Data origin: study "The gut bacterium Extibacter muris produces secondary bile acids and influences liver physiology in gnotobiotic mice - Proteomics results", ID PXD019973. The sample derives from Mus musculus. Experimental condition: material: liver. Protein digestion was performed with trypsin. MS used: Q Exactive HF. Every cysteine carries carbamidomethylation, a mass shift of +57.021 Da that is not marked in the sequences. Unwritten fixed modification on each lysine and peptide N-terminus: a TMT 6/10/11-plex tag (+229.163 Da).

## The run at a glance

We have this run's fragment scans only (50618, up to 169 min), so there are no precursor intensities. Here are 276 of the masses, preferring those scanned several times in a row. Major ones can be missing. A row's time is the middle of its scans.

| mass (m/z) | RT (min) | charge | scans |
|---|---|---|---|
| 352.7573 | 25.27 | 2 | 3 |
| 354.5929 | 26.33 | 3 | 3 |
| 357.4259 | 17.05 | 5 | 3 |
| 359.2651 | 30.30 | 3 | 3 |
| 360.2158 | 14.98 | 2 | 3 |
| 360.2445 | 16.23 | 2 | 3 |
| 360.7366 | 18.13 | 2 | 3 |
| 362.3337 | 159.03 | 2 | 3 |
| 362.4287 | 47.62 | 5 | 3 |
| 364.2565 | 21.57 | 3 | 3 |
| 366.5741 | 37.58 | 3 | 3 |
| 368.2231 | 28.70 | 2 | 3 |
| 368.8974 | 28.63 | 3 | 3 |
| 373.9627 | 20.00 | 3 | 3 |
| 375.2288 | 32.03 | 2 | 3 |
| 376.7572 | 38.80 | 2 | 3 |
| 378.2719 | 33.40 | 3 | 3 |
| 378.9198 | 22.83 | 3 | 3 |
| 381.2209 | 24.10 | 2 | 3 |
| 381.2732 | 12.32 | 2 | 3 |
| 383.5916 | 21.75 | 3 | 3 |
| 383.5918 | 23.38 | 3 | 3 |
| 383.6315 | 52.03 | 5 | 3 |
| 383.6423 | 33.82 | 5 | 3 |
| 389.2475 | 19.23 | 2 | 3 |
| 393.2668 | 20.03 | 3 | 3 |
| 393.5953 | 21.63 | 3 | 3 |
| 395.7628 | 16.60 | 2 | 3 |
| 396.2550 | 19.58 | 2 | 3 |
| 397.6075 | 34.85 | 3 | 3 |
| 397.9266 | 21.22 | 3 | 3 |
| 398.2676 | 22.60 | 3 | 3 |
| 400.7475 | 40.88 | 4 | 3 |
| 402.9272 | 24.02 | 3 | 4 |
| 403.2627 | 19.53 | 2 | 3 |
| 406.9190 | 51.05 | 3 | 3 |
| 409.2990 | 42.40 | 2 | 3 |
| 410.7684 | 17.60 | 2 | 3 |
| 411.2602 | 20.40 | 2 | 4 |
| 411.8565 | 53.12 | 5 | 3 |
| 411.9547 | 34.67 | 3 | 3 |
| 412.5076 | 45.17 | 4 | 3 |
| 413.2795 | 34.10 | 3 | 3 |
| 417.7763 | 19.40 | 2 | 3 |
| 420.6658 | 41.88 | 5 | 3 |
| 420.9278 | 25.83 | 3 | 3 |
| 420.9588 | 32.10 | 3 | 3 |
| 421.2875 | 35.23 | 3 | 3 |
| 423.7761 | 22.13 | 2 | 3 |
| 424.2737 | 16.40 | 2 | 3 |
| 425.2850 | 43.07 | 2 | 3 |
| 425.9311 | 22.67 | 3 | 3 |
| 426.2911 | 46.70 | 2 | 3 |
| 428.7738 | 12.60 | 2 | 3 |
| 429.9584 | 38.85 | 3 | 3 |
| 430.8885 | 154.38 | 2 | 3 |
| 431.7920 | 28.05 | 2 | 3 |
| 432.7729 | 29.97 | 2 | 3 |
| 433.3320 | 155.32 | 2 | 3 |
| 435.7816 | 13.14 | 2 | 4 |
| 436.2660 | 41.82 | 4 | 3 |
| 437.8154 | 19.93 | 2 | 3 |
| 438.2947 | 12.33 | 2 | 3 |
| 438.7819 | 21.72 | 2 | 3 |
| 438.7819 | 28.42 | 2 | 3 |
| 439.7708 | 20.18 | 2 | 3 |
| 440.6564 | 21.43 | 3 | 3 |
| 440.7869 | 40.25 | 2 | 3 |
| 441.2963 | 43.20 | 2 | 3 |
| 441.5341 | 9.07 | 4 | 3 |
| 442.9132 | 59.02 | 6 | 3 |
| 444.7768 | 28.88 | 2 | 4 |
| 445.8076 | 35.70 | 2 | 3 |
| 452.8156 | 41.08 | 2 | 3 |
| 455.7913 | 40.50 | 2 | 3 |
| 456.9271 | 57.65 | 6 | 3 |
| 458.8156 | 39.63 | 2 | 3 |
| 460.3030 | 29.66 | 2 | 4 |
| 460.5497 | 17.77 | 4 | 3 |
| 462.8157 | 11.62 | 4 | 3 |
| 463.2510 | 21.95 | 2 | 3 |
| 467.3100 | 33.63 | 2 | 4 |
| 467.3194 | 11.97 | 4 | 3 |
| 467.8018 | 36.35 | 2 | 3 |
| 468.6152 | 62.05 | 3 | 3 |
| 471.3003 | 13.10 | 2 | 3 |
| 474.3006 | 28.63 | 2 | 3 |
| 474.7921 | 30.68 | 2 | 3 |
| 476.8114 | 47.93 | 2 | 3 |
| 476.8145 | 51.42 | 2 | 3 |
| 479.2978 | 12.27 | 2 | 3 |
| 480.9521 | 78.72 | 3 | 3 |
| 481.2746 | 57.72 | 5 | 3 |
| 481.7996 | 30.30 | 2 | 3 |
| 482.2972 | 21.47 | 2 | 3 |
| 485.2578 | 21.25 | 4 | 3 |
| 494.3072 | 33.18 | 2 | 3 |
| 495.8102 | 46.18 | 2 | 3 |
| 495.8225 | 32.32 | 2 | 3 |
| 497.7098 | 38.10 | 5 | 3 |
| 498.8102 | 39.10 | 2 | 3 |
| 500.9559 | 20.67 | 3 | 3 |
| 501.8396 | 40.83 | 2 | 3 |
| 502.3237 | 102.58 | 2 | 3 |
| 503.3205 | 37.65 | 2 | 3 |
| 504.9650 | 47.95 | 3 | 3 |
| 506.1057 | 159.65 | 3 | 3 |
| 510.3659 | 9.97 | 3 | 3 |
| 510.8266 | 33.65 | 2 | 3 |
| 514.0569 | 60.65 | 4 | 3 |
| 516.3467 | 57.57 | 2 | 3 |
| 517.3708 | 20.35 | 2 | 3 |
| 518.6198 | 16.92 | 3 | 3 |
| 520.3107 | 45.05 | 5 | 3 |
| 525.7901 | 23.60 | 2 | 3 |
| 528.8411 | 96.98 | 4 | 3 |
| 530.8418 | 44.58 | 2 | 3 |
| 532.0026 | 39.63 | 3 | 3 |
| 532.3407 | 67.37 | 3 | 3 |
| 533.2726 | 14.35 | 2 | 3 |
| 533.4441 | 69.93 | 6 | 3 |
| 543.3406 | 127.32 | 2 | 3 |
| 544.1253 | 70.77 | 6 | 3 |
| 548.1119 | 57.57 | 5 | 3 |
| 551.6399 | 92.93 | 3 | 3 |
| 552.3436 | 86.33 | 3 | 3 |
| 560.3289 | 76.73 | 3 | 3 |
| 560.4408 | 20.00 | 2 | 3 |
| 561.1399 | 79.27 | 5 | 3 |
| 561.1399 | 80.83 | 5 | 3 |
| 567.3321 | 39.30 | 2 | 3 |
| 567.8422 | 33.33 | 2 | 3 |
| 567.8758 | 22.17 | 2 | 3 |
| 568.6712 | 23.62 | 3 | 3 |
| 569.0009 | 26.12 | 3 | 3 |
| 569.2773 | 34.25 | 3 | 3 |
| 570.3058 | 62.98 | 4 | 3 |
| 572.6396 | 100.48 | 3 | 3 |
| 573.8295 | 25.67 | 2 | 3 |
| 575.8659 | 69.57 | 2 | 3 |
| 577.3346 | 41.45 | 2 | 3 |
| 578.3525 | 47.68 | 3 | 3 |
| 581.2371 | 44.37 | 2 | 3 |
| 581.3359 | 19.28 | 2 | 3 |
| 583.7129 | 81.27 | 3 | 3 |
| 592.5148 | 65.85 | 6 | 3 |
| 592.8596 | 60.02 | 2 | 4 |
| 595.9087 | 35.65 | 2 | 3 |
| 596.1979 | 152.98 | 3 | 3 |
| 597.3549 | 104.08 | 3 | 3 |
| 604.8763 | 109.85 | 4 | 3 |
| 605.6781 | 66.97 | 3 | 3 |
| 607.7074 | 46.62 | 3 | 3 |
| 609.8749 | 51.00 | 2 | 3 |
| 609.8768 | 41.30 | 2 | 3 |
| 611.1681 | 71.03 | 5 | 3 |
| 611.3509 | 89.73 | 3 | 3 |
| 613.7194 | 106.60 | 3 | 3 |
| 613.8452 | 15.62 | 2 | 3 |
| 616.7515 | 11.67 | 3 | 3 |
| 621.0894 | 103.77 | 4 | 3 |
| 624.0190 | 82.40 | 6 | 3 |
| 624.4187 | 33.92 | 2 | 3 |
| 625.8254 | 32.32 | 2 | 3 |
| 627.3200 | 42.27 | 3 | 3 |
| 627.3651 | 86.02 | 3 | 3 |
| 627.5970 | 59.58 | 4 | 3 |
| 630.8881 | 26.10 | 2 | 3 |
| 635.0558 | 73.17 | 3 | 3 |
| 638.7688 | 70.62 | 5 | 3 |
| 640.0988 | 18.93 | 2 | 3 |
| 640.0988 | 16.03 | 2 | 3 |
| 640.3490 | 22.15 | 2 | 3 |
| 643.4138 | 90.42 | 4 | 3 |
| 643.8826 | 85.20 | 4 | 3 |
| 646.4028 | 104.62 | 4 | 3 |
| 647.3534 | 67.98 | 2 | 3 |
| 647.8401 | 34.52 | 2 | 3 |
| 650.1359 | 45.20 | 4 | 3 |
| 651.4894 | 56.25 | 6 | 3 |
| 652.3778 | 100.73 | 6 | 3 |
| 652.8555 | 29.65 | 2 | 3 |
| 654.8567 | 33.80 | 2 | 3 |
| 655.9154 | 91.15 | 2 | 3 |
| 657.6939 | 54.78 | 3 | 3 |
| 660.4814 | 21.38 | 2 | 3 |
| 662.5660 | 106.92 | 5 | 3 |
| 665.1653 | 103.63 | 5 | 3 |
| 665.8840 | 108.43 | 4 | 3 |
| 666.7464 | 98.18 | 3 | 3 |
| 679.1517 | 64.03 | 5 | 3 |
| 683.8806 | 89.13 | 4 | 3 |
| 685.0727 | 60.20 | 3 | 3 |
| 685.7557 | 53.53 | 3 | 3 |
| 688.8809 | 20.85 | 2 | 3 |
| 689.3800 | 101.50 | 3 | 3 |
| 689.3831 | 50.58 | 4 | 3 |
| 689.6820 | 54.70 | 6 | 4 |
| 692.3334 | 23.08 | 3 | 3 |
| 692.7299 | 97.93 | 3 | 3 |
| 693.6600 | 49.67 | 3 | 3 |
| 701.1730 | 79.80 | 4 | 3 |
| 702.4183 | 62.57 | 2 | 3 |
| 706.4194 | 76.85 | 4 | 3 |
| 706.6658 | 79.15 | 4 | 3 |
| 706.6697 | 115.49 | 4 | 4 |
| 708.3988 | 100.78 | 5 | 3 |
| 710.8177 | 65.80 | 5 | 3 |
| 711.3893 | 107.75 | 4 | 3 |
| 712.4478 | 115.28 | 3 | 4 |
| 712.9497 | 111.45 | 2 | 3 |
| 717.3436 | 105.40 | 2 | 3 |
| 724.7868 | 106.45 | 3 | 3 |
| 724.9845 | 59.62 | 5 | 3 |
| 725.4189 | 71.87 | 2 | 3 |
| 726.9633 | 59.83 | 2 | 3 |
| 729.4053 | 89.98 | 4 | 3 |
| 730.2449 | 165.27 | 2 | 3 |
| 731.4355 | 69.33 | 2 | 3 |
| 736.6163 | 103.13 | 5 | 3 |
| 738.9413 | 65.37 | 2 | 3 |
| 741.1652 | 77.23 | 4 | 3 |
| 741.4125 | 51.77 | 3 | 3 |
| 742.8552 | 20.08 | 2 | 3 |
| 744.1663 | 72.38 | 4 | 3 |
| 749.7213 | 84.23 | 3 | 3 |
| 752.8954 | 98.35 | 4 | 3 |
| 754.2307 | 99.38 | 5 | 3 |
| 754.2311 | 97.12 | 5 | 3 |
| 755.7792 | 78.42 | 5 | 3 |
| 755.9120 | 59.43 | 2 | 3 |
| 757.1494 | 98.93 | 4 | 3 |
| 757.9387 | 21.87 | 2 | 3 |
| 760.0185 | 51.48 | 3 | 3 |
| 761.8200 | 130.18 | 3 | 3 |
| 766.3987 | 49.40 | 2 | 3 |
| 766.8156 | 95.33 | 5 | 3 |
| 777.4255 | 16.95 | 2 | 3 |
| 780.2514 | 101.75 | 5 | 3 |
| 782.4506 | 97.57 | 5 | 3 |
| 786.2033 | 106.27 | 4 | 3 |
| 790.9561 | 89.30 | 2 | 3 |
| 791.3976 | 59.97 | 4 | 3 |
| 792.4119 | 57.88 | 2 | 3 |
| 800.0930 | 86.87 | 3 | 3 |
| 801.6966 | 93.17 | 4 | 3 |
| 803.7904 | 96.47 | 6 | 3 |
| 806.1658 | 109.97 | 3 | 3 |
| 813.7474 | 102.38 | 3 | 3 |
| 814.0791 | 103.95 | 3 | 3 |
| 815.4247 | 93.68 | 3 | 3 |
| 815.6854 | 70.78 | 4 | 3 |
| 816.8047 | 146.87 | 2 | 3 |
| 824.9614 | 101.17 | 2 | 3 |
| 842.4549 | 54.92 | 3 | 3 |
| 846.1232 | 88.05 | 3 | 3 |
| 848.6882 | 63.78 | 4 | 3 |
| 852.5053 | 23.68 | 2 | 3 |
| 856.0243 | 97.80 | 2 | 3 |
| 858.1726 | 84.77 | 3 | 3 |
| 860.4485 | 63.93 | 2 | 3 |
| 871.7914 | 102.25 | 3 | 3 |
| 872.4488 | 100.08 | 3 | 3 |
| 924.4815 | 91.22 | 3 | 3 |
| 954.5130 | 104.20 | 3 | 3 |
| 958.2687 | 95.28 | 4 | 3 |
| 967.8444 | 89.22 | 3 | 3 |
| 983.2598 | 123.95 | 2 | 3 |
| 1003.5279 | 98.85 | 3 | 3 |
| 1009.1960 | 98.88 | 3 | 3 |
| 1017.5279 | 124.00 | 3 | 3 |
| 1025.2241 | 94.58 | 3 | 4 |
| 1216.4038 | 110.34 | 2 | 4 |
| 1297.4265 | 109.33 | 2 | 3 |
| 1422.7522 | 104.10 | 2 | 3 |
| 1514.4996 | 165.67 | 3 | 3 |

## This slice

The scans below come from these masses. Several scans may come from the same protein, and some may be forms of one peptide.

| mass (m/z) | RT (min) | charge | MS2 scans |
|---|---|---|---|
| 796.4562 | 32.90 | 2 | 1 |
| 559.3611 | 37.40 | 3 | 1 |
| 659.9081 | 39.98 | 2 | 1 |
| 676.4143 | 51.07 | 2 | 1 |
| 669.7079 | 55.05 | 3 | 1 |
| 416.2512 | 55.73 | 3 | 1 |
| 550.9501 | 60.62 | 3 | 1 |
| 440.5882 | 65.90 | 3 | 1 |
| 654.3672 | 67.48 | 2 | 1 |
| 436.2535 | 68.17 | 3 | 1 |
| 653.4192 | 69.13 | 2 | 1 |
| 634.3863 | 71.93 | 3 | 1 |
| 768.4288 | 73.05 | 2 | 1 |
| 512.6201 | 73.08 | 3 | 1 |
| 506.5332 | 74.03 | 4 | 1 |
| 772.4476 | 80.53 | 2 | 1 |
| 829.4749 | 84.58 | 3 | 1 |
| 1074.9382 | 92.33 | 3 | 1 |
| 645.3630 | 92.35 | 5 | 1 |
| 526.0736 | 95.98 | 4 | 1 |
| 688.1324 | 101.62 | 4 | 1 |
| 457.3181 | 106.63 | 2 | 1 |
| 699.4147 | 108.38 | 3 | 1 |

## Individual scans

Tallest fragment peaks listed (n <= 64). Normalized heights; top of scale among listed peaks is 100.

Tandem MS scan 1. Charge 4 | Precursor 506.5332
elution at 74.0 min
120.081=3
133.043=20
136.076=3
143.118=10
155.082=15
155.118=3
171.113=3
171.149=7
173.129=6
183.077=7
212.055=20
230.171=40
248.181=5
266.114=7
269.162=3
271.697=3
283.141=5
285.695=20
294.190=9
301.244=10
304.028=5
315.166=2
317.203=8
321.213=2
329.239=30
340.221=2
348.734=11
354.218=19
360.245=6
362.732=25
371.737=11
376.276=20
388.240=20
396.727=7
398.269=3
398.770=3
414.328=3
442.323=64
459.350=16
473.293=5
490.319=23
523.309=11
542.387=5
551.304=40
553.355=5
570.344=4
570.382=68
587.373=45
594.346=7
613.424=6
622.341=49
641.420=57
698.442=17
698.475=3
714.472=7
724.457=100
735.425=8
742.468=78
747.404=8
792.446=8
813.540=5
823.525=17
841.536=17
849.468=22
Suggested sequence: SAYALGGLGSGICPNK - 0.99
Marked peaks: 622.341 b4, 587.373 y3, 551.304 b3, 230.171 intact tag, 490.319 y2, 849.468 b7, 133.043 Imm-C(cam), 388.240 b2, 376.276 y1, 523.309 a3, 294.190 y3^2+, 317.203 b1, 792.446 b6, 747.404 y4, 735.425 b5, 594.346 a4, 360.245 a2, 473.293 y2-NH3, 570.344 y3-NH3, 136.076 Imm-Y, 315.166 internal GLGS

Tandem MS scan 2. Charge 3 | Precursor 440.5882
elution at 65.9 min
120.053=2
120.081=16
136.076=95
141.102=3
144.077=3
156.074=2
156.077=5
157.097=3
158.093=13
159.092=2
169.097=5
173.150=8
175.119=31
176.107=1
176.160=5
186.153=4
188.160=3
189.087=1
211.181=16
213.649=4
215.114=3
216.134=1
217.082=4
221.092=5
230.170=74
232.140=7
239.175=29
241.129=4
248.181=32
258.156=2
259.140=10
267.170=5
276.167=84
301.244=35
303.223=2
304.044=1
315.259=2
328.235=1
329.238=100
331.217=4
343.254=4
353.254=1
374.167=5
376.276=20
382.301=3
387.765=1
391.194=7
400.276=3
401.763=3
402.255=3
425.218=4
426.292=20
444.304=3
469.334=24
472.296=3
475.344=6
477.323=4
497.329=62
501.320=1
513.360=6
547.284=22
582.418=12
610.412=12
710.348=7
Suggested sequence: VPAIYGVDTR - 0.99
Marked peaks: 329.238 b1, 136.076 Imm-Y, 276.167 y2, 230.170 intact tag, 497.329 b3, 301.244 a1, 175.119 y1, 469.334 a3, 547.284 y5, 426.292 b2, 158.093 y1-NH3, 582.418 a4, 610.412 b4, 259.140 y2-NH3, 710.348 y6, 391.194 y3, 221.092 internal YG, 374.167 y3-NH3, 169.097 internal PA, 217.082 internal DT, 157.097 internal GV, 141.102 internal PA-CO, 258.156 y2-H2O, 189.087 internal DT-CO

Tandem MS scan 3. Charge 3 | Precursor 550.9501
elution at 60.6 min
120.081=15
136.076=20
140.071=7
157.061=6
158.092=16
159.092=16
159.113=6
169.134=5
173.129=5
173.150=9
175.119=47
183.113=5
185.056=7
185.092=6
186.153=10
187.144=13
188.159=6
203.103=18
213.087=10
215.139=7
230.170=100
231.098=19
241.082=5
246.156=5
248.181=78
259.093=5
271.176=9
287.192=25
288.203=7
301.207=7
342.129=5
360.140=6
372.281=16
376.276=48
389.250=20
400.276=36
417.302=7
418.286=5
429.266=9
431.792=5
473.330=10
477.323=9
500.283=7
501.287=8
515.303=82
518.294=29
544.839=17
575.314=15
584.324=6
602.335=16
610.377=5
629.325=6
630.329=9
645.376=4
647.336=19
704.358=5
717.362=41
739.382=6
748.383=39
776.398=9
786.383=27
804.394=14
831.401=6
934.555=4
Suggested sequence: GLN[Deamidated]SDSVTEETLR - 0.99
Marked peaks: 230.170 intact tag, 515.303 b3, 175.119 y1, 717.362 b5, 748.383 y6, 400.276 b2, 518.294 y4, 786.383 b6-H2O, 287.192 b1, 389.250 y3, 231.098 internal TE, 647.336 y5, 203.103 internal TE-CO, 158.092 y1-NH3, 602.335 b4, 372.281 a2, 804.394 b6, 187.144 internal TL-CO, 213.087 internal TE-H2O, 776.398 a6, 271.176 y2-NH3, 288.203 y2, 215.139 internal TL, 500.283 y4-H2O, 629.325 y5-H2O, 360.140 internal TEE, 584.324 b4-H2O, 241.082 internal EE-H2O, 342.129 internal TEE-H2O, 259.093 internal EE

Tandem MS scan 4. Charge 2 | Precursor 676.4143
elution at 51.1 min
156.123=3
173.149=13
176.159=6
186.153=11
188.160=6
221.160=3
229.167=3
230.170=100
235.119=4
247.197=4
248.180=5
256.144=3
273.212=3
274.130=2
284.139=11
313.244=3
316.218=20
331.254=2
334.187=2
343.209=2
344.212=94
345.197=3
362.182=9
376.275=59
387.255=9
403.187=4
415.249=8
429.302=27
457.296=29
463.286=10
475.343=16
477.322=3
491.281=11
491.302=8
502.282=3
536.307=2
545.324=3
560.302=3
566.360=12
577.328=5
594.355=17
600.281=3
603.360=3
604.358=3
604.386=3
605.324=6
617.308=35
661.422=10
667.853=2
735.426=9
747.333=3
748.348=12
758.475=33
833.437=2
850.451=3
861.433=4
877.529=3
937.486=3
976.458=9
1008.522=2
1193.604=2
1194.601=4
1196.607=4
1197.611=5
Suggested sequence: NIHPWVK - 0.99
Marked peaks: 230.170 intact tag, 344.212 b1, 376.275 y1, 758.475 y4, 457.296 b2, 429.302 a2, 316.218 a1, 594.355 b3, 475.343 y2, 566.360 a3, 284.139 internal PW, 661.422 y3, 577.328 b3-NH3, 235.119 internal HP, 256.144 internal PW-CO

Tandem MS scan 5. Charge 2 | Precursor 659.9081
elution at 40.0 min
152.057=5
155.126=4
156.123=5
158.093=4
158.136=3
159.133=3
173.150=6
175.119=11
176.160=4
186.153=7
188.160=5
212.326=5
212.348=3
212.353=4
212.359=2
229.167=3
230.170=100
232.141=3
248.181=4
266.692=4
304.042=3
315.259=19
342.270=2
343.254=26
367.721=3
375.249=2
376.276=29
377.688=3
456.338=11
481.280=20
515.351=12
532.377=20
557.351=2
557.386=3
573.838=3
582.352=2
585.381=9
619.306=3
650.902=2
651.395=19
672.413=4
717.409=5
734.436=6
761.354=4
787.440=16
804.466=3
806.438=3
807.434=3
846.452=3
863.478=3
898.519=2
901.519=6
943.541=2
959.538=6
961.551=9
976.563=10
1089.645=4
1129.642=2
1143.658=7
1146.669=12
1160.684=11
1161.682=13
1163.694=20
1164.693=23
Suggested sequence: ILESDRK - 0.99
Marked peaks: 230.170 intact tag, 376.276 y1, 343.254 b1, 532.377 y2, 315.259 a1, 651.395 p-NH3^2+, 787.440 b5, 515.351 y2-NH3, 456.338 b2, 976.563 y6, 585.381 b3, 959.538 y6-NH3, 734.436 y4, 717.409 y4-NH3, 672.413 b4, 863.478 y5, 846.452 y5-NH3, 367.721 y4^2+, 557.386 a3, 943.541 b6, 650.902 p-H2O^2+

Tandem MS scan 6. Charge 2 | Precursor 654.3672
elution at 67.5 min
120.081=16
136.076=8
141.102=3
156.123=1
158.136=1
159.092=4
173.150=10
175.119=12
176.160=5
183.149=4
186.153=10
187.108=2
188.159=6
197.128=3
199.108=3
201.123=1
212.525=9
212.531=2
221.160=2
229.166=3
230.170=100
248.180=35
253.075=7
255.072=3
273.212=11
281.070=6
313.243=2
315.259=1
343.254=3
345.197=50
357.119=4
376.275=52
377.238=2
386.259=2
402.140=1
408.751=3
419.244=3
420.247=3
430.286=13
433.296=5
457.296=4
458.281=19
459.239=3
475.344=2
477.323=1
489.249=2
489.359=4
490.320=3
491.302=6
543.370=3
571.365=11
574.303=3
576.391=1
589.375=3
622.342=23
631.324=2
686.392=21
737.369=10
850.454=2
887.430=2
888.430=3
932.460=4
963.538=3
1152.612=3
Suggested sequence: DILN[Deamidated]MDK - 0.99
Marked peaks: 230.170 intact tag, 376.275 y1, 345.197 b1, 622.342 y3, 686.392 b4, 458.281 b2, 430.286 a2, 571.365 b3, 737.369 y4, 491.302 y2, 932.460 b6, 963.538 y6, 543.370 a3, 850.454 y5

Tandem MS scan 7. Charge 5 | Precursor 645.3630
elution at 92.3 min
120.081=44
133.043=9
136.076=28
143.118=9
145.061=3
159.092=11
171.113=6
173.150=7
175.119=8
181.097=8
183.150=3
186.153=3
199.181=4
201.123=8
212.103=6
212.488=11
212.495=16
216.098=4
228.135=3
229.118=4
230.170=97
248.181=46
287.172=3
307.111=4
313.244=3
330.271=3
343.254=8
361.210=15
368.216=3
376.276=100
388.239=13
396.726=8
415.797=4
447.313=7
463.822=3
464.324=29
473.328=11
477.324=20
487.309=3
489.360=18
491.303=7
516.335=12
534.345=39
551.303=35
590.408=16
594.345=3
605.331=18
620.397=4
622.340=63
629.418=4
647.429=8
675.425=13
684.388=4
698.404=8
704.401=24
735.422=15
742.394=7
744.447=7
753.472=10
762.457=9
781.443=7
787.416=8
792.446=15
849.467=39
Relative to scan 1, this peptide measures about 1199.67 Da heavier. Recurring here: scan 1's b2, b3, b4, b5, b6, b7 and y1.
Suggested sequence: SAYALGGLGSGICPNKETLIDLGTK - 0.90
Marked peaks: 376.276 y1, 230.170 intact tag, 622.340 b4, 849.467 b7, 534.345 y3, 551.303 b3, 136.076 Imm-Y, 477.324 y2, 735.422 b5, 792.446 b6, 388.239 b2, 516.335 y3-H2O, 762.457 y5, 133.043 Imm-C(cam), 143.118 internal LG-CO, 647.429 y4, 698.404 internal PNKE, 201.123 internal ID-CO, 744.447 y5-H2O, 171.113 internal LG, 212.103 internal PN, 629.418 y4-H2O, 229.118 internal ID, 594.345 a4, 228.135 internal LGG, 487.309 internal KE, 145.061 internal GS

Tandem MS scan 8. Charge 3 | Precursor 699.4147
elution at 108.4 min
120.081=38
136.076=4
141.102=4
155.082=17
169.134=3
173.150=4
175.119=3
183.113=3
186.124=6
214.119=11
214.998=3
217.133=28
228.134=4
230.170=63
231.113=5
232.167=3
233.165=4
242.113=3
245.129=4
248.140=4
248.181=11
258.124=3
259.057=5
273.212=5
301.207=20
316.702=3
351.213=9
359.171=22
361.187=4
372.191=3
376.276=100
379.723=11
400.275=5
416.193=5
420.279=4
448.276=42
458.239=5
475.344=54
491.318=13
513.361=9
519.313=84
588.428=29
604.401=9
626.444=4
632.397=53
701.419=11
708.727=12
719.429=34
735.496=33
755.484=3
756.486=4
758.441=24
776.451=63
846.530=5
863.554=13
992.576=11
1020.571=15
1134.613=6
Suggested sequence: AFAISGPFNVQFLVK - 0.99
Marked peaks: 376.276 y1, 519.313 b3, 230.170 intact tag, 776.451 b6, 475.344 y2, 632.397 b4, 448.276 b2, 120.081 Imm-F, 719.429 b5, 735.496 y4, 588.428 y3, 217.133 internal PF-CO, 758.441 b6-H2O, 359.171 internal PFN, 301.207 b1, 155.082 internal GP, 1020.571 b8, 863.554 y5, 491.318 a3, 701.419 b5-H2O, 992.576 a8, 214.119 internal NV, 604.401 a4, 1134.613 b9, 186.124 internal NV-CO, 416.193 internal GPFN, 846.530 y5-NH3, 458.239 internal PFNV, 273.212 a1, 228.134 internal VQ, 245.129 internal PF, 361.187 internal FNV, 420.279 a2, 242.113 internal SGP

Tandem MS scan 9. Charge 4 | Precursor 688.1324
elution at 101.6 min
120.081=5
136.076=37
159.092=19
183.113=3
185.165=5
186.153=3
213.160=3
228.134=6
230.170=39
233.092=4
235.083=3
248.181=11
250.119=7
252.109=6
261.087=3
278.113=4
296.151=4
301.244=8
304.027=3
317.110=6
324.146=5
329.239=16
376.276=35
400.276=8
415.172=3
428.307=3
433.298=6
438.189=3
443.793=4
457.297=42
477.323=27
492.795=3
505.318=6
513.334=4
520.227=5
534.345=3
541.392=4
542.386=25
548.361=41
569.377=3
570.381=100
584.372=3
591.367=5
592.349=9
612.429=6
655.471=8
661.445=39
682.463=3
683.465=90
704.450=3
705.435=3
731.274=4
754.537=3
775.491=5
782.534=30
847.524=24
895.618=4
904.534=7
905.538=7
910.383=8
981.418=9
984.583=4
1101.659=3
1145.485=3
Suggested sequence: VAGLLVLNYSNDYNHWLATK - 0.99
Marked peaks: 570.381 b4, 683.465 b5, 457.297 b3, 548.361 y3, 661.445 y4, 230.170 intact tag, 136.076 Imm-Y, 376.276 y1, 782.534 b6, 477.323 y2, 542.386 a4, 847.524 y5, 159.092 Imm-W, 329.239 b1, 400.276 b2, 655.471 a5, 301.244 a1, 250.119 internal NY-CO, 317.110 internal SND, 252.109 internal NH, 228.134 internal LN, 324.146 internal HW, 185.165 internal LV-CO, 278.113 internal NY, 984.583 y6, 296.151 internal HW-CO, 895.618 b7, 213.160 internal LV, 415.172 internal YNH, 492.795 y6^2+, 754.537 a6, 438.189 internal NHW

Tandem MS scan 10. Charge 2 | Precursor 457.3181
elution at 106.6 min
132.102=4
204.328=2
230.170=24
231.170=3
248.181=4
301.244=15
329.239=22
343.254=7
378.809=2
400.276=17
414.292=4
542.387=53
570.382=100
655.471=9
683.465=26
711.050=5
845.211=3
Compared with scan 9, the neutral mass is about 1835.88 Da lighter. Shared peaks include that scan's b1, b2, b4 and b5.
Suggested sequence: VAGLLVL - 0.98
Marked peaks: 570.382 b4, 542.387 a4, 683.465 b5, 230.170 intact tag, 329.239 b1, 400.276 b2, 301.244 a1, 655.471 a5, 132.102 y1, 231.170 y2

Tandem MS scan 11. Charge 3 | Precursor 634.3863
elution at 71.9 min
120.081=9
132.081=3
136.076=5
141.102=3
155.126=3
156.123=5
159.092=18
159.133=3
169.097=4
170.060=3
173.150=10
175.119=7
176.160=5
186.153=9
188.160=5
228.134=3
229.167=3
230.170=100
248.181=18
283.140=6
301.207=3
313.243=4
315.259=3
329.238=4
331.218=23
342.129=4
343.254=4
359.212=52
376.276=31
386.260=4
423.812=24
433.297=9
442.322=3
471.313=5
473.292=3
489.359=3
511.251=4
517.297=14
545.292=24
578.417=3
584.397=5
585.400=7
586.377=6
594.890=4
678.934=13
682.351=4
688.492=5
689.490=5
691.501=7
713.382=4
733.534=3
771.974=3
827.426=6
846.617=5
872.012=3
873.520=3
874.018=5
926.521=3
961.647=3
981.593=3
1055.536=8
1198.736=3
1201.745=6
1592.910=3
Suggested sequence: EWPANLDLKK - 0.99
Marked peaks: 230.170 intact tag, 359.212 b1, 376.276 y1, 423.812 y3^2+, 545.292 b2, 331.218 a1, 159.092 Imm-W, 517.297 a2, 678.934 y8^2+, 1055.536 b7, 283.140 internal PAN, 586.377 y6-NH3^2+, 827.426 b5, 846.617 y3, 169.097 internal PA, 511.251 internal PANLD, 713.382 b4, 594.890 y6^2+, 733.534 y2, 961.647 y4, 141.102 internal PA-CO, 771.974 y9^2+, 228.134 internal NL

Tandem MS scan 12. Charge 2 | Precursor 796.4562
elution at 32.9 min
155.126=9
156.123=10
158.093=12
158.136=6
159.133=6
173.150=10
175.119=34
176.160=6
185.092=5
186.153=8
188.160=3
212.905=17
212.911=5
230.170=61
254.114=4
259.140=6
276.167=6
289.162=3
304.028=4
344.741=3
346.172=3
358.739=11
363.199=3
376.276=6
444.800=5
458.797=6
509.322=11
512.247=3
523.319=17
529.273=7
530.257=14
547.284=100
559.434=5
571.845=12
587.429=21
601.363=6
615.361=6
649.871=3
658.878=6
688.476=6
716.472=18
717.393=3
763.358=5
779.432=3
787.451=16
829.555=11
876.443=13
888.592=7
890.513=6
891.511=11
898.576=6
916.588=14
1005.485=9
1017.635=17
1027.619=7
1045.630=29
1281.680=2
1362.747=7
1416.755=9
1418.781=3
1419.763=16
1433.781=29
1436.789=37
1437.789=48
Suggested sequence: KELSEPSSTR - 0.99
Marked peaks: 547.284 y5, 230.170 intact tag, 175.119 y1, 1045.630 b5, 587.429 b1, 716.472 b2, 1017.635 a5, 523.319 b5^2+, 787.451 p-H2O^2+, 916.588 b4, 530.257 y5-NH3, 876.443 y8, 158.093 y1-NH3, 571.845 b6^2+, 829.555 b3, 1005.485 y9, 888.592 a4, 1027.619 b5-H2O, 529.273 y5-H2O, 276.167 y2, 688.476 a2, 658.878 b8^2+, 259.140 y2-NH3, 615.361 b7^2+, 898.576 b4-H2O, 185.092 internal PS, 763.358 y7, 559.434 a1, 649.871 b8-H2O^2+, 346.172 y3-NH3, 363.199 y3

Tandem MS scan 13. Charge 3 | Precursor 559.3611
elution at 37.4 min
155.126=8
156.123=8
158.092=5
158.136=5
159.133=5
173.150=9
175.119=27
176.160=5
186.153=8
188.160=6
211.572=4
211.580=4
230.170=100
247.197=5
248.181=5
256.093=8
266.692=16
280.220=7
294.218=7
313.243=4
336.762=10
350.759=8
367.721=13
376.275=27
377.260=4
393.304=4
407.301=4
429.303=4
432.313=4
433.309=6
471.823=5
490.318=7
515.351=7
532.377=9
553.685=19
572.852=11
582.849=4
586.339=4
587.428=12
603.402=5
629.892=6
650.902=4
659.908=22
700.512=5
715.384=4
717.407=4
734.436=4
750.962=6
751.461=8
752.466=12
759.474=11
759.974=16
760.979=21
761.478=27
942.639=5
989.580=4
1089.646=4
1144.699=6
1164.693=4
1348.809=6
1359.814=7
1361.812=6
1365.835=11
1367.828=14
Compared with scan 5, the neutral mass is about 357.26 Da heavier. The peaks in common include scan 5's y1, y2, y4 and y4^2+. Moved by the same mass: that scan's b1 to 700.512 (b2 here), b3 to 942.639 (b4 here), b5 to 1144.699 (b6 here).
Suggested sequence: KILESDRK - 0.99
Marked peaks: 230.170 intact tag, 376.275 y1, 553.685 p-NH3^3+, 266.692 y2^2+, 367.721 y4^2+, 587.428 b1, 572.852 b6^2+, 532.377 y2, 350.759 b2^2+, 515.351 y2-NH3, 294.218 b1^2+, 1144.699 b6, 942.639 b4, 700.512 b2, 471.823 b4^2+, 1089.646 y7, 734.436 y4, 407.301 b3^2+, 650.902 b7^2+, 717.407 y4-NH3

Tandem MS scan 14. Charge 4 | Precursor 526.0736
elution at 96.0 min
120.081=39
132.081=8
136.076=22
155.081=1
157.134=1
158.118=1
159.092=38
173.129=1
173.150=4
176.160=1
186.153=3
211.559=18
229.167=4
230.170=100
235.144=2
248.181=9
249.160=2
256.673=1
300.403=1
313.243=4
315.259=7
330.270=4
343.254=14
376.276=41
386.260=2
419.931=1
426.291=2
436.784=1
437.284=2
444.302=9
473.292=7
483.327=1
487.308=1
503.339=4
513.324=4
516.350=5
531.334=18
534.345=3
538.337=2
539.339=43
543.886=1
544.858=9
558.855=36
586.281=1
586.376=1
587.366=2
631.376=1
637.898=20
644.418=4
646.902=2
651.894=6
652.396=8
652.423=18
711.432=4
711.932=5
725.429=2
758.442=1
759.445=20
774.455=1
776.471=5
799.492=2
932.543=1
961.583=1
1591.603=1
Suggested sequence: LTSIDKWFLYK - 0.99
Marked peaks: 230.170 intact tag, 539.339 y2, 376.276 y1, 120.081 Imm-F, 159.092 Imm-W, 558.855 b6^2+, 136.076 Imm-Y, 759.445 b5, 652.423 y3, 531.334 b3, 343.254 b1, 444.302 b2, 652.396 b7^2+ M+1, 473.292 internal DK, 315.259 a1, 651.894 b7^2+, 513.324 b3-H2O, 644.418 b4, 503.339 a3, 426.291 b2-H2O, 725.429 b8^2+, 799.492 y4, 586.376 internal IDK

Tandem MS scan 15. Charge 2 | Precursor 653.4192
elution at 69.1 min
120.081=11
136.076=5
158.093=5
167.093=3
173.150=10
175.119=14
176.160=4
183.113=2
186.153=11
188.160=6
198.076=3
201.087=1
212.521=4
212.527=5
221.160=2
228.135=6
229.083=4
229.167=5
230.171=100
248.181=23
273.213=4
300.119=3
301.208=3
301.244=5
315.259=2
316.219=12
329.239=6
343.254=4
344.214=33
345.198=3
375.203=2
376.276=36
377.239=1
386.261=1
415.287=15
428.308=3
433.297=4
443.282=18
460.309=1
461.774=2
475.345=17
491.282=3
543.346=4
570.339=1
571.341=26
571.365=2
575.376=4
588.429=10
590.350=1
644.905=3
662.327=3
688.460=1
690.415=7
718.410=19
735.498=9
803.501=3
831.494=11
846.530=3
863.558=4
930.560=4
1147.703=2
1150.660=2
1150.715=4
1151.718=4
Against scan 8, the neutral mass is about 790.40 Da lighter. Shared peaks include that scan's y1, y2, y3, y4 and y5. Shifted by that mass: that scan's b9 to 344.214 (b1 here).
Suggested sequence: NVQFLVK - 0.99
Marked peaks: 230.171 intact tag, 376.276 y1, 344.214 b1, 571.341 b3, 718.410 b4, 443.282 b2, 475.345 y2, 415.287 a2, 316.219 a1, 120.081 Imm-F, 831.494 b5, 588.429 y3, 735.498 y4, 690.415 a4, 228.135 internal VQ, 930.560 b6, 543.346 a3, 863.558 y5, 803.501 a5, 846.530 y5-NH3, 644.905 p-NH3^2+, 375.203 internal VQF

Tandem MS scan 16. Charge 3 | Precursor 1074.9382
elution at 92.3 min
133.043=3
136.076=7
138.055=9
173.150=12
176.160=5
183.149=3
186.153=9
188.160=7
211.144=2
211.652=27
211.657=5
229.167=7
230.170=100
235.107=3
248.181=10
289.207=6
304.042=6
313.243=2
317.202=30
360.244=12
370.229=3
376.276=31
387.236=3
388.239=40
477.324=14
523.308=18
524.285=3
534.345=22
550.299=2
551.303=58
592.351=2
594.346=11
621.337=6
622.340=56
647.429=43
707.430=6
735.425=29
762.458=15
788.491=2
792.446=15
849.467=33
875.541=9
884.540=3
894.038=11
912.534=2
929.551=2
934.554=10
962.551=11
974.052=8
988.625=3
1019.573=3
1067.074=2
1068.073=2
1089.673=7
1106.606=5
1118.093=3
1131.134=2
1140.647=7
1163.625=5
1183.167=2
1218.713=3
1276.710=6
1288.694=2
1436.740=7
Same neutral mass as scan 7, at another charge and at about the same time. The peaks in common include scan 7's b5, b6, b7, y1, y2, y3, y4 and y5.
Suggested sequence: SAYALGGLGSGICPNKETLIDLGTK - 0.99
Marked peaks: 230.170 intact tag, 551.303 b3, 622.340 b4, 647.429 y4, 388.239 b2, 849.467 b7, 376.276 y1, 317.202 b1, 735.425 b5, 534.345 y3, 523.308 a3, 792.446 b6, 762.458 y5, 477.324 y2, 360.244 a2, 962.551 b8, 594.346 a4, 894.038 y12^2+, 934.554 a8, 875.541 y6, 974.052 y13^2+, 136.076 Imm-Y, 1089.673 y8, 1436.740 b13, 707.430 a5, 289.207 a1, 1276.710 b12, 1163.625 b11, 1106.606 b10, 988.625 y7, 235.107 internal AY, 1218.713 y9, 1118.093 b18^2+, 370.229 b2-H2O, 133.043 Imm-C(cam), 1019.573 b9, 788.491 y10^2+, 912.534 internal PNKETL, 1288.694 b21^2+, 1131.134 y17^2+

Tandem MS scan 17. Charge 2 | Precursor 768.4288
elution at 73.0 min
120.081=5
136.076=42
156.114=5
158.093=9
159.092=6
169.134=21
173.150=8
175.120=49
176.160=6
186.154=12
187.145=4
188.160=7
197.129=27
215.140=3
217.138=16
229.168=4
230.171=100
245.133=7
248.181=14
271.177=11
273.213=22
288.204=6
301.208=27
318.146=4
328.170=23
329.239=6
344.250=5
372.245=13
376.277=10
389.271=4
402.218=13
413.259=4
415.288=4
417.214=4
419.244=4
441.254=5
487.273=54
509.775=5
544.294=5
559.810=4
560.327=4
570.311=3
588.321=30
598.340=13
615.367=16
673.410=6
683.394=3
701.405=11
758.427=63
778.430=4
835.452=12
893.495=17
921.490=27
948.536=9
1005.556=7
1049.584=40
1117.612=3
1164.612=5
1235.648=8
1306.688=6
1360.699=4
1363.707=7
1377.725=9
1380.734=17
Suggested sequence: AADTIGYPVMIR - 0.99
Marked peaks: 230.171 intact tag, 758.427 b6, 487.273 b3, 175.120 y1, 136.076 Imm-Y, 1049.584 y9, 588.321 b4, 301.208 b1, 921.490 b7, 197.129 internal PV, 328.170 internal PVM, 273.213 a1, 169.134 internal PV-CO, 893.495 a7, 615.367 y5, 217.138 internal MI-CO, 402.218 y3-NH3, 598.340 y5-NH3, 372.245 b2, 835.452 y7, 701.405 b5, 271.177 y2-NH3, 158.093 y1-NH3, 948.536 y8, 1235.648 y11, 245.133 internal MI, 288.204 y2, 673.410 a5, 344.250 a2, 1164.612 y10, 441.254 internal PVMI, 318.146 internal GYP, 419.244 y3, 417.214 internal GYPV, 560.327 a4, 187.145 internal TI-CO, 778.430 y6, 570.311 b4-H2O, 1117.612 b9, 683.394 b5-H2O, 215.140 internal TI

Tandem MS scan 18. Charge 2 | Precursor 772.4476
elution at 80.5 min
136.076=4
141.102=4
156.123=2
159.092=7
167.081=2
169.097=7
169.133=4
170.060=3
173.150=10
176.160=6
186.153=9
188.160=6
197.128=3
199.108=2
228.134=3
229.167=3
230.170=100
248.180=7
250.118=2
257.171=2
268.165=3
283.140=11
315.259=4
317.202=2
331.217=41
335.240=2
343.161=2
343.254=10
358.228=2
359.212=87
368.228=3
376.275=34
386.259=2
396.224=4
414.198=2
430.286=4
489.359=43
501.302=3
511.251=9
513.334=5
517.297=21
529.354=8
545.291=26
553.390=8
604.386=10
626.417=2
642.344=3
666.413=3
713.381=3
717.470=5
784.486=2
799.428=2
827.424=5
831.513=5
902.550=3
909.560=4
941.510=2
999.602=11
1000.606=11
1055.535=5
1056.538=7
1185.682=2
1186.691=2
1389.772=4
Compared with scan 11, the neutral mass is about 357.26 Da lighter. Recurring here: that scan's b1, b2, b4, b5, b7 and y1. Moved by the same mass: that scan's y3 to 489.359 (y2 here), y4 to 604.386 (y3 here).
Suggested sequence: EWPANLDLK - 0.99
Marked peaks: 230.170 intact tag, 359.212 b1, 489.359 y2, 331.217 a1, 376.275 y1, 545.291 b2, 517.297 a2, 1000.606 y7 M+1, 283.140 internal PAN, 999.602 y7, 604.386 y3, 511.251 internal PANLD, 169.097 internal PA, 1056.538 b7 M+1, 159.092 Imm-W, 827.424 b5, 1055.535 b7, 831.513 y5, 717.470 y4, 141.102 internal PA-CO, 396.224 internal PANL, 713.381 b4, 902.550 y6, 642.344 b3, 228.134 internal NL, 1186.691 y8 M+1, 799.428 a5, 343.161 internal NLD, 414.198 internal ANLD, 1185.682 y8

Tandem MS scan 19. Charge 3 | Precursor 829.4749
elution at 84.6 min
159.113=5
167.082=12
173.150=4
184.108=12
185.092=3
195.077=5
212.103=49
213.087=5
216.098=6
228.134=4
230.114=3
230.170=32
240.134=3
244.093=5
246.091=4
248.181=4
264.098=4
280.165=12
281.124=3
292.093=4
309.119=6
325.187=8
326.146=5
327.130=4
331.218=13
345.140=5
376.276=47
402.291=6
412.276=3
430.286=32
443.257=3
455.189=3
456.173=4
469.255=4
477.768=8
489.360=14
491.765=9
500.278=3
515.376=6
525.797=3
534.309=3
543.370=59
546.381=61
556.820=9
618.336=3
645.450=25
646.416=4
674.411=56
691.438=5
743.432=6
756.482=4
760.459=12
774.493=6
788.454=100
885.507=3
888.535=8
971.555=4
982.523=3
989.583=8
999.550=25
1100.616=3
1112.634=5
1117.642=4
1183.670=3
Suggested sequence: TVLMNPNIASVQTNEVGLK - 0.99
Marked peaks: 788.454 b5, 546.381 y3, 543.370 b3, 674.411 b4, 212.103 internal NP, 376.276 y1, 430.286 b2, 230.170 intact tag, 645.450 y4, 999.550 b7, 489.360 y2, 331.218 b1, 184.108 internal NP-CO, 760.459 a5, 888.535 y6, 989.583 y7, 325.187 internal PNI, 774.493 y5, 216.098 internal TN, 402.291 a2, 515.376 a3, 244.093 internal NE, 345.140 internal TNE, 326.146 internal NPN, 1112.634 b8, 228.134 internal NI, 971.555 a7, 246.091 internal MN, 646.416 a4, 1117.642 y8, 327.130 internal TNE-H2O, 756.482 y5-H2O, 1100.616 y8-NH3, 982.523 b7-NH3, 1183.670 b9, 885.507 b6, 230.114 internal QT, 412.276 b2-H2O

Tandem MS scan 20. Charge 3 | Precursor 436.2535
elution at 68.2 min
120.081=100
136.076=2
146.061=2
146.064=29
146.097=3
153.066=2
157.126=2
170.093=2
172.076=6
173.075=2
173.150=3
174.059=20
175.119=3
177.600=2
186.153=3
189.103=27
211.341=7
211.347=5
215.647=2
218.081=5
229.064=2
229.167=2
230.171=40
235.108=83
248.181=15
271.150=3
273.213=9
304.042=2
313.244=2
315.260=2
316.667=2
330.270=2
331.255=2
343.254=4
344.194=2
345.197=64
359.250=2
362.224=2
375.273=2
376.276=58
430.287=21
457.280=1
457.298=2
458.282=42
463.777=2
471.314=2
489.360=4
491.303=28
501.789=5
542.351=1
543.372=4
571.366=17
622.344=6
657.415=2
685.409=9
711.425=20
Relative to scan 6, the neutral mass is about 0.98 Da lighter. Recurring here: that scan's b1, b2, b3, y1, y2 and y3. Moved by the same mass: that scan's b4 to 685.409.
Suggested sequence: DILNMDK - 0.99
Marked peaks: 345.197 b1, 376.276 y1, 458.282 b2, 230.171 intact tag, 491.303 y2, 430.287 a2, 571.366 b3, 685.409 b4, 622.344 y3, 543.372 a3, 657.415 a4, 359.250 y1-NH3

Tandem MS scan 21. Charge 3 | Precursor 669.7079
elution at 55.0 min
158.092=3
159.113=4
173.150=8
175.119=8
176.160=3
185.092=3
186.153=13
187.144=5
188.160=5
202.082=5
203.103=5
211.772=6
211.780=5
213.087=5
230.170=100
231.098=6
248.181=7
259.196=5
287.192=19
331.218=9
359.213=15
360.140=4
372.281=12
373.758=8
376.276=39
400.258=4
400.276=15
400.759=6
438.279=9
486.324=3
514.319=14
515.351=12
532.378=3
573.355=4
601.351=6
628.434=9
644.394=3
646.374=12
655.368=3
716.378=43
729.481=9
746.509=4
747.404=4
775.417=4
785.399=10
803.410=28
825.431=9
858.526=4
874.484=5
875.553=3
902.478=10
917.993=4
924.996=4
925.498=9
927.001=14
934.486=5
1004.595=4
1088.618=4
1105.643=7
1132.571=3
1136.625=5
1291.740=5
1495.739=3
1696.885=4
Suggested sequence: GLNSDSVTEETLRK - 0.99
Marked peaks: 230.170 intact tag, 716.378 b5, 376.276 y1, 803.410 b6, 287.192 b1, 400.276 b2, 514.319 b3, 372.281 a2, 515.351 y2-NH3, 646.374 y9^2+, 902.478 b7, 785.399 b6-H2O, 438.279 y5^2+, 729.481 y4-NH3, 628.434 y3-NH3, 373.758 y4^2+, 1105.643 y7, 601.351 b4, 231.098 internal TE, 259.196 a1, 874.484 a7, 213.087 internal TE-H2O, 1291.740 y9, 203.103 internal TE-CO, 202.082 internal NS, 573.355 a4, 360.140 internal TEE, 775.417 a6, 746.509 y4, 747.404 y11^2+, 1088.618 y7-NH3, 858.526 y5-NH3, 1004.595 y6, 532.378 y2, 486.324 a3, 875.553 y5, 1132.571 b9

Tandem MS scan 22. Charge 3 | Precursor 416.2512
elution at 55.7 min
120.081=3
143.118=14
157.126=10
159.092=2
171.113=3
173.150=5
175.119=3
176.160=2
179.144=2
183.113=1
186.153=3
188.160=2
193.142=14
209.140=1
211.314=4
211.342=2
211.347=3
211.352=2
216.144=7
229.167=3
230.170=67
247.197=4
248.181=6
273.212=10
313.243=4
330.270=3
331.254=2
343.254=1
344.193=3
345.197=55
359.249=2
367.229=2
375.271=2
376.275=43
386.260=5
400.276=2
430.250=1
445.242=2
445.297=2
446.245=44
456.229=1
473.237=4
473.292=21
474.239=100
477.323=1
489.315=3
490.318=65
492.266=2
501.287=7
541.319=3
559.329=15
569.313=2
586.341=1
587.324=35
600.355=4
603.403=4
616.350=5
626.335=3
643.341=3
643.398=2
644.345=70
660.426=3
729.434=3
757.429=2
Suggested sequence: DELGLNK - 0.99
Marked peaks: 474.239 b2, 644.345 b4, 230.170 intact tag, 490.318 y2, 345.197 b1, 446.245 a2, 376.275 y1, 587.324 b3, 473.292 y2-NH3, 559.329 a3, 143.118 internal LG-CO, 616.350 a4, 603.403 y3, 171.113 internal LG, 660.426 y4, 729.434 a5, 626.335 b4-H2O, 359.249 y1-NH3, 569.313 b3-H2O, 757.429 b5, 643.398 y4-NH3, 456.229 b2-H2O

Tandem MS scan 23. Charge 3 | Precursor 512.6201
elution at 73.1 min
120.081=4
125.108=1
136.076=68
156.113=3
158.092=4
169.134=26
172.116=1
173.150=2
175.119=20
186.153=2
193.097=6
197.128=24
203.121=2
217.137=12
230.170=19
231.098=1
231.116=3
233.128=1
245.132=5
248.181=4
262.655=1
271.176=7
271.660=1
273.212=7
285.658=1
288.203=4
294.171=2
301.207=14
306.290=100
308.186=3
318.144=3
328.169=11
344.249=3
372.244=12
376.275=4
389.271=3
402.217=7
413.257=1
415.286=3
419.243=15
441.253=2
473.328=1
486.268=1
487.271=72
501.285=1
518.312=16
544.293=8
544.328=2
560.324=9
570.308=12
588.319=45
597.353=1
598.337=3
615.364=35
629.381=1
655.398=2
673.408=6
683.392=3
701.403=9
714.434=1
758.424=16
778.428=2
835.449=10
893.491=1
Same neutral mass as scan 17, in a different charge state and at about the same time. The peaks in common include that scan's b5, b6, y1, y2, y3, y5, y6 and y7.
Suggested sequence: AADTIGYPVMIR - 0.99
Marked peaks: 487.271 b3, 136.076 Imm-Y, 588.319 b4, 615.364 y5, 169.134 internal PV-CO, 197.128 internal PV, 175.119 y1, 230.170 intact tag, 758.424 b6, 518.312 y4, 419.243 y3, 301.207 b1, 372.244 b2, 217.137 internal MI-CO, 570.308 b4-H2O, 328.169 internal PVM, 835.449 y7, 560.324 a4, 701.403 b5, 273.212 a1, 271.176 y2-NH3, 402.217 y3-NH3, 673.408 a5, 245.132 internal MI, 158.092 y1-NH3, 288.203 y2, 308.186 y5^2+, 598.337 y5-NH3, 318.144 internal GYP, 344.249 a2, 231.116 internal VM, 683.392 b5-H2O, 203.121 internal VM-CO, 778.428 y6, 441.253 internal PVMI, 501.285 y4-NH3

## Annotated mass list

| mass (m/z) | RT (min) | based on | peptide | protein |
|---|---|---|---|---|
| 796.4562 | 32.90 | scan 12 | KELSEPSSTR | Cps1 |
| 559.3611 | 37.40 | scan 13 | KILESDRK | Cps1 |
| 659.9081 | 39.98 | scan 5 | ILESDRK | Cps1 |
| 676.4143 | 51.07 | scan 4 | NIHPWVK | Cps1 |
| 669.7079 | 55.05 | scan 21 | GLNSDSVTEETLRK | Cps1 |
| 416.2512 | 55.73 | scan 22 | DELGLNK | Cps1 |
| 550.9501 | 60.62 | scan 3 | GLN[Deamidated]SDSVTEETLR | Cps1 |
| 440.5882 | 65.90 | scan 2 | VPAIYGVDTR | Cps1 |
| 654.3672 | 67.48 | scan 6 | DILN[Deamidated]MDK | Cps1 |
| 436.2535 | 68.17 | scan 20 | DILNMDK | Cps1 |
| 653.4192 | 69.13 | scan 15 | NVQFLVK | Cps1 |
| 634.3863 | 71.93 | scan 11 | EWPANLDLKK | Cps1 |
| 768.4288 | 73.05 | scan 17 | AADTIGYPVMIR | Cps1 |
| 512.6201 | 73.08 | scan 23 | AADTIGYPVMIR | Cps1 |
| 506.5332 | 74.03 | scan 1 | SAYALGGLGSGICPNK | Cps1 |
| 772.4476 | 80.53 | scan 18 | EWPANLDLK | Cps1 |
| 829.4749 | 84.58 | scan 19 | TVLMNPNIASVQTNEVGLK | Cps1 |
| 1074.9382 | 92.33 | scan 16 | SAYALGGLGSGICPNKETLIDLGTK | Cps1 |
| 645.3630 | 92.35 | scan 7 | SAYALGGLGSGICPNKETLIDLGTK | Cps1 |
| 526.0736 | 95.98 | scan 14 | LTSIDKWFLYK | Cps1 |
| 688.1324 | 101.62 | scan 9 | VAGLLVLNYSNDYNHWLATK | Cps1 |
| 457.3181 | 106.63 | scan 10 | VAGLLVL | Cps1 (or a close relative) |
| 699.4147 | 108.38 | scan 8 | AFAISGPFNVQFLVK | Cps1 |

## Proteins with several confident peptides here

- Scans 1, 2, 3, 4, 5, 6, 7, 8, 9, 10, 11, 12, 13, 14, 15, 16, 17, 18, 19, 20, 21, 22 and 23: 20 peptides of Carbamoyl-phosphate synthase [ammonia], mitochondrial (Cps1, Q8C196). These scans cover residues 113-119, 128-147, 158-167, 280-287, 459-477, 576-612, 832-850, 870-880, 883-889, 893-906, 936-942 and 1233-1247 of its 1500 residues. 1 of the peptides could also come from a close relative.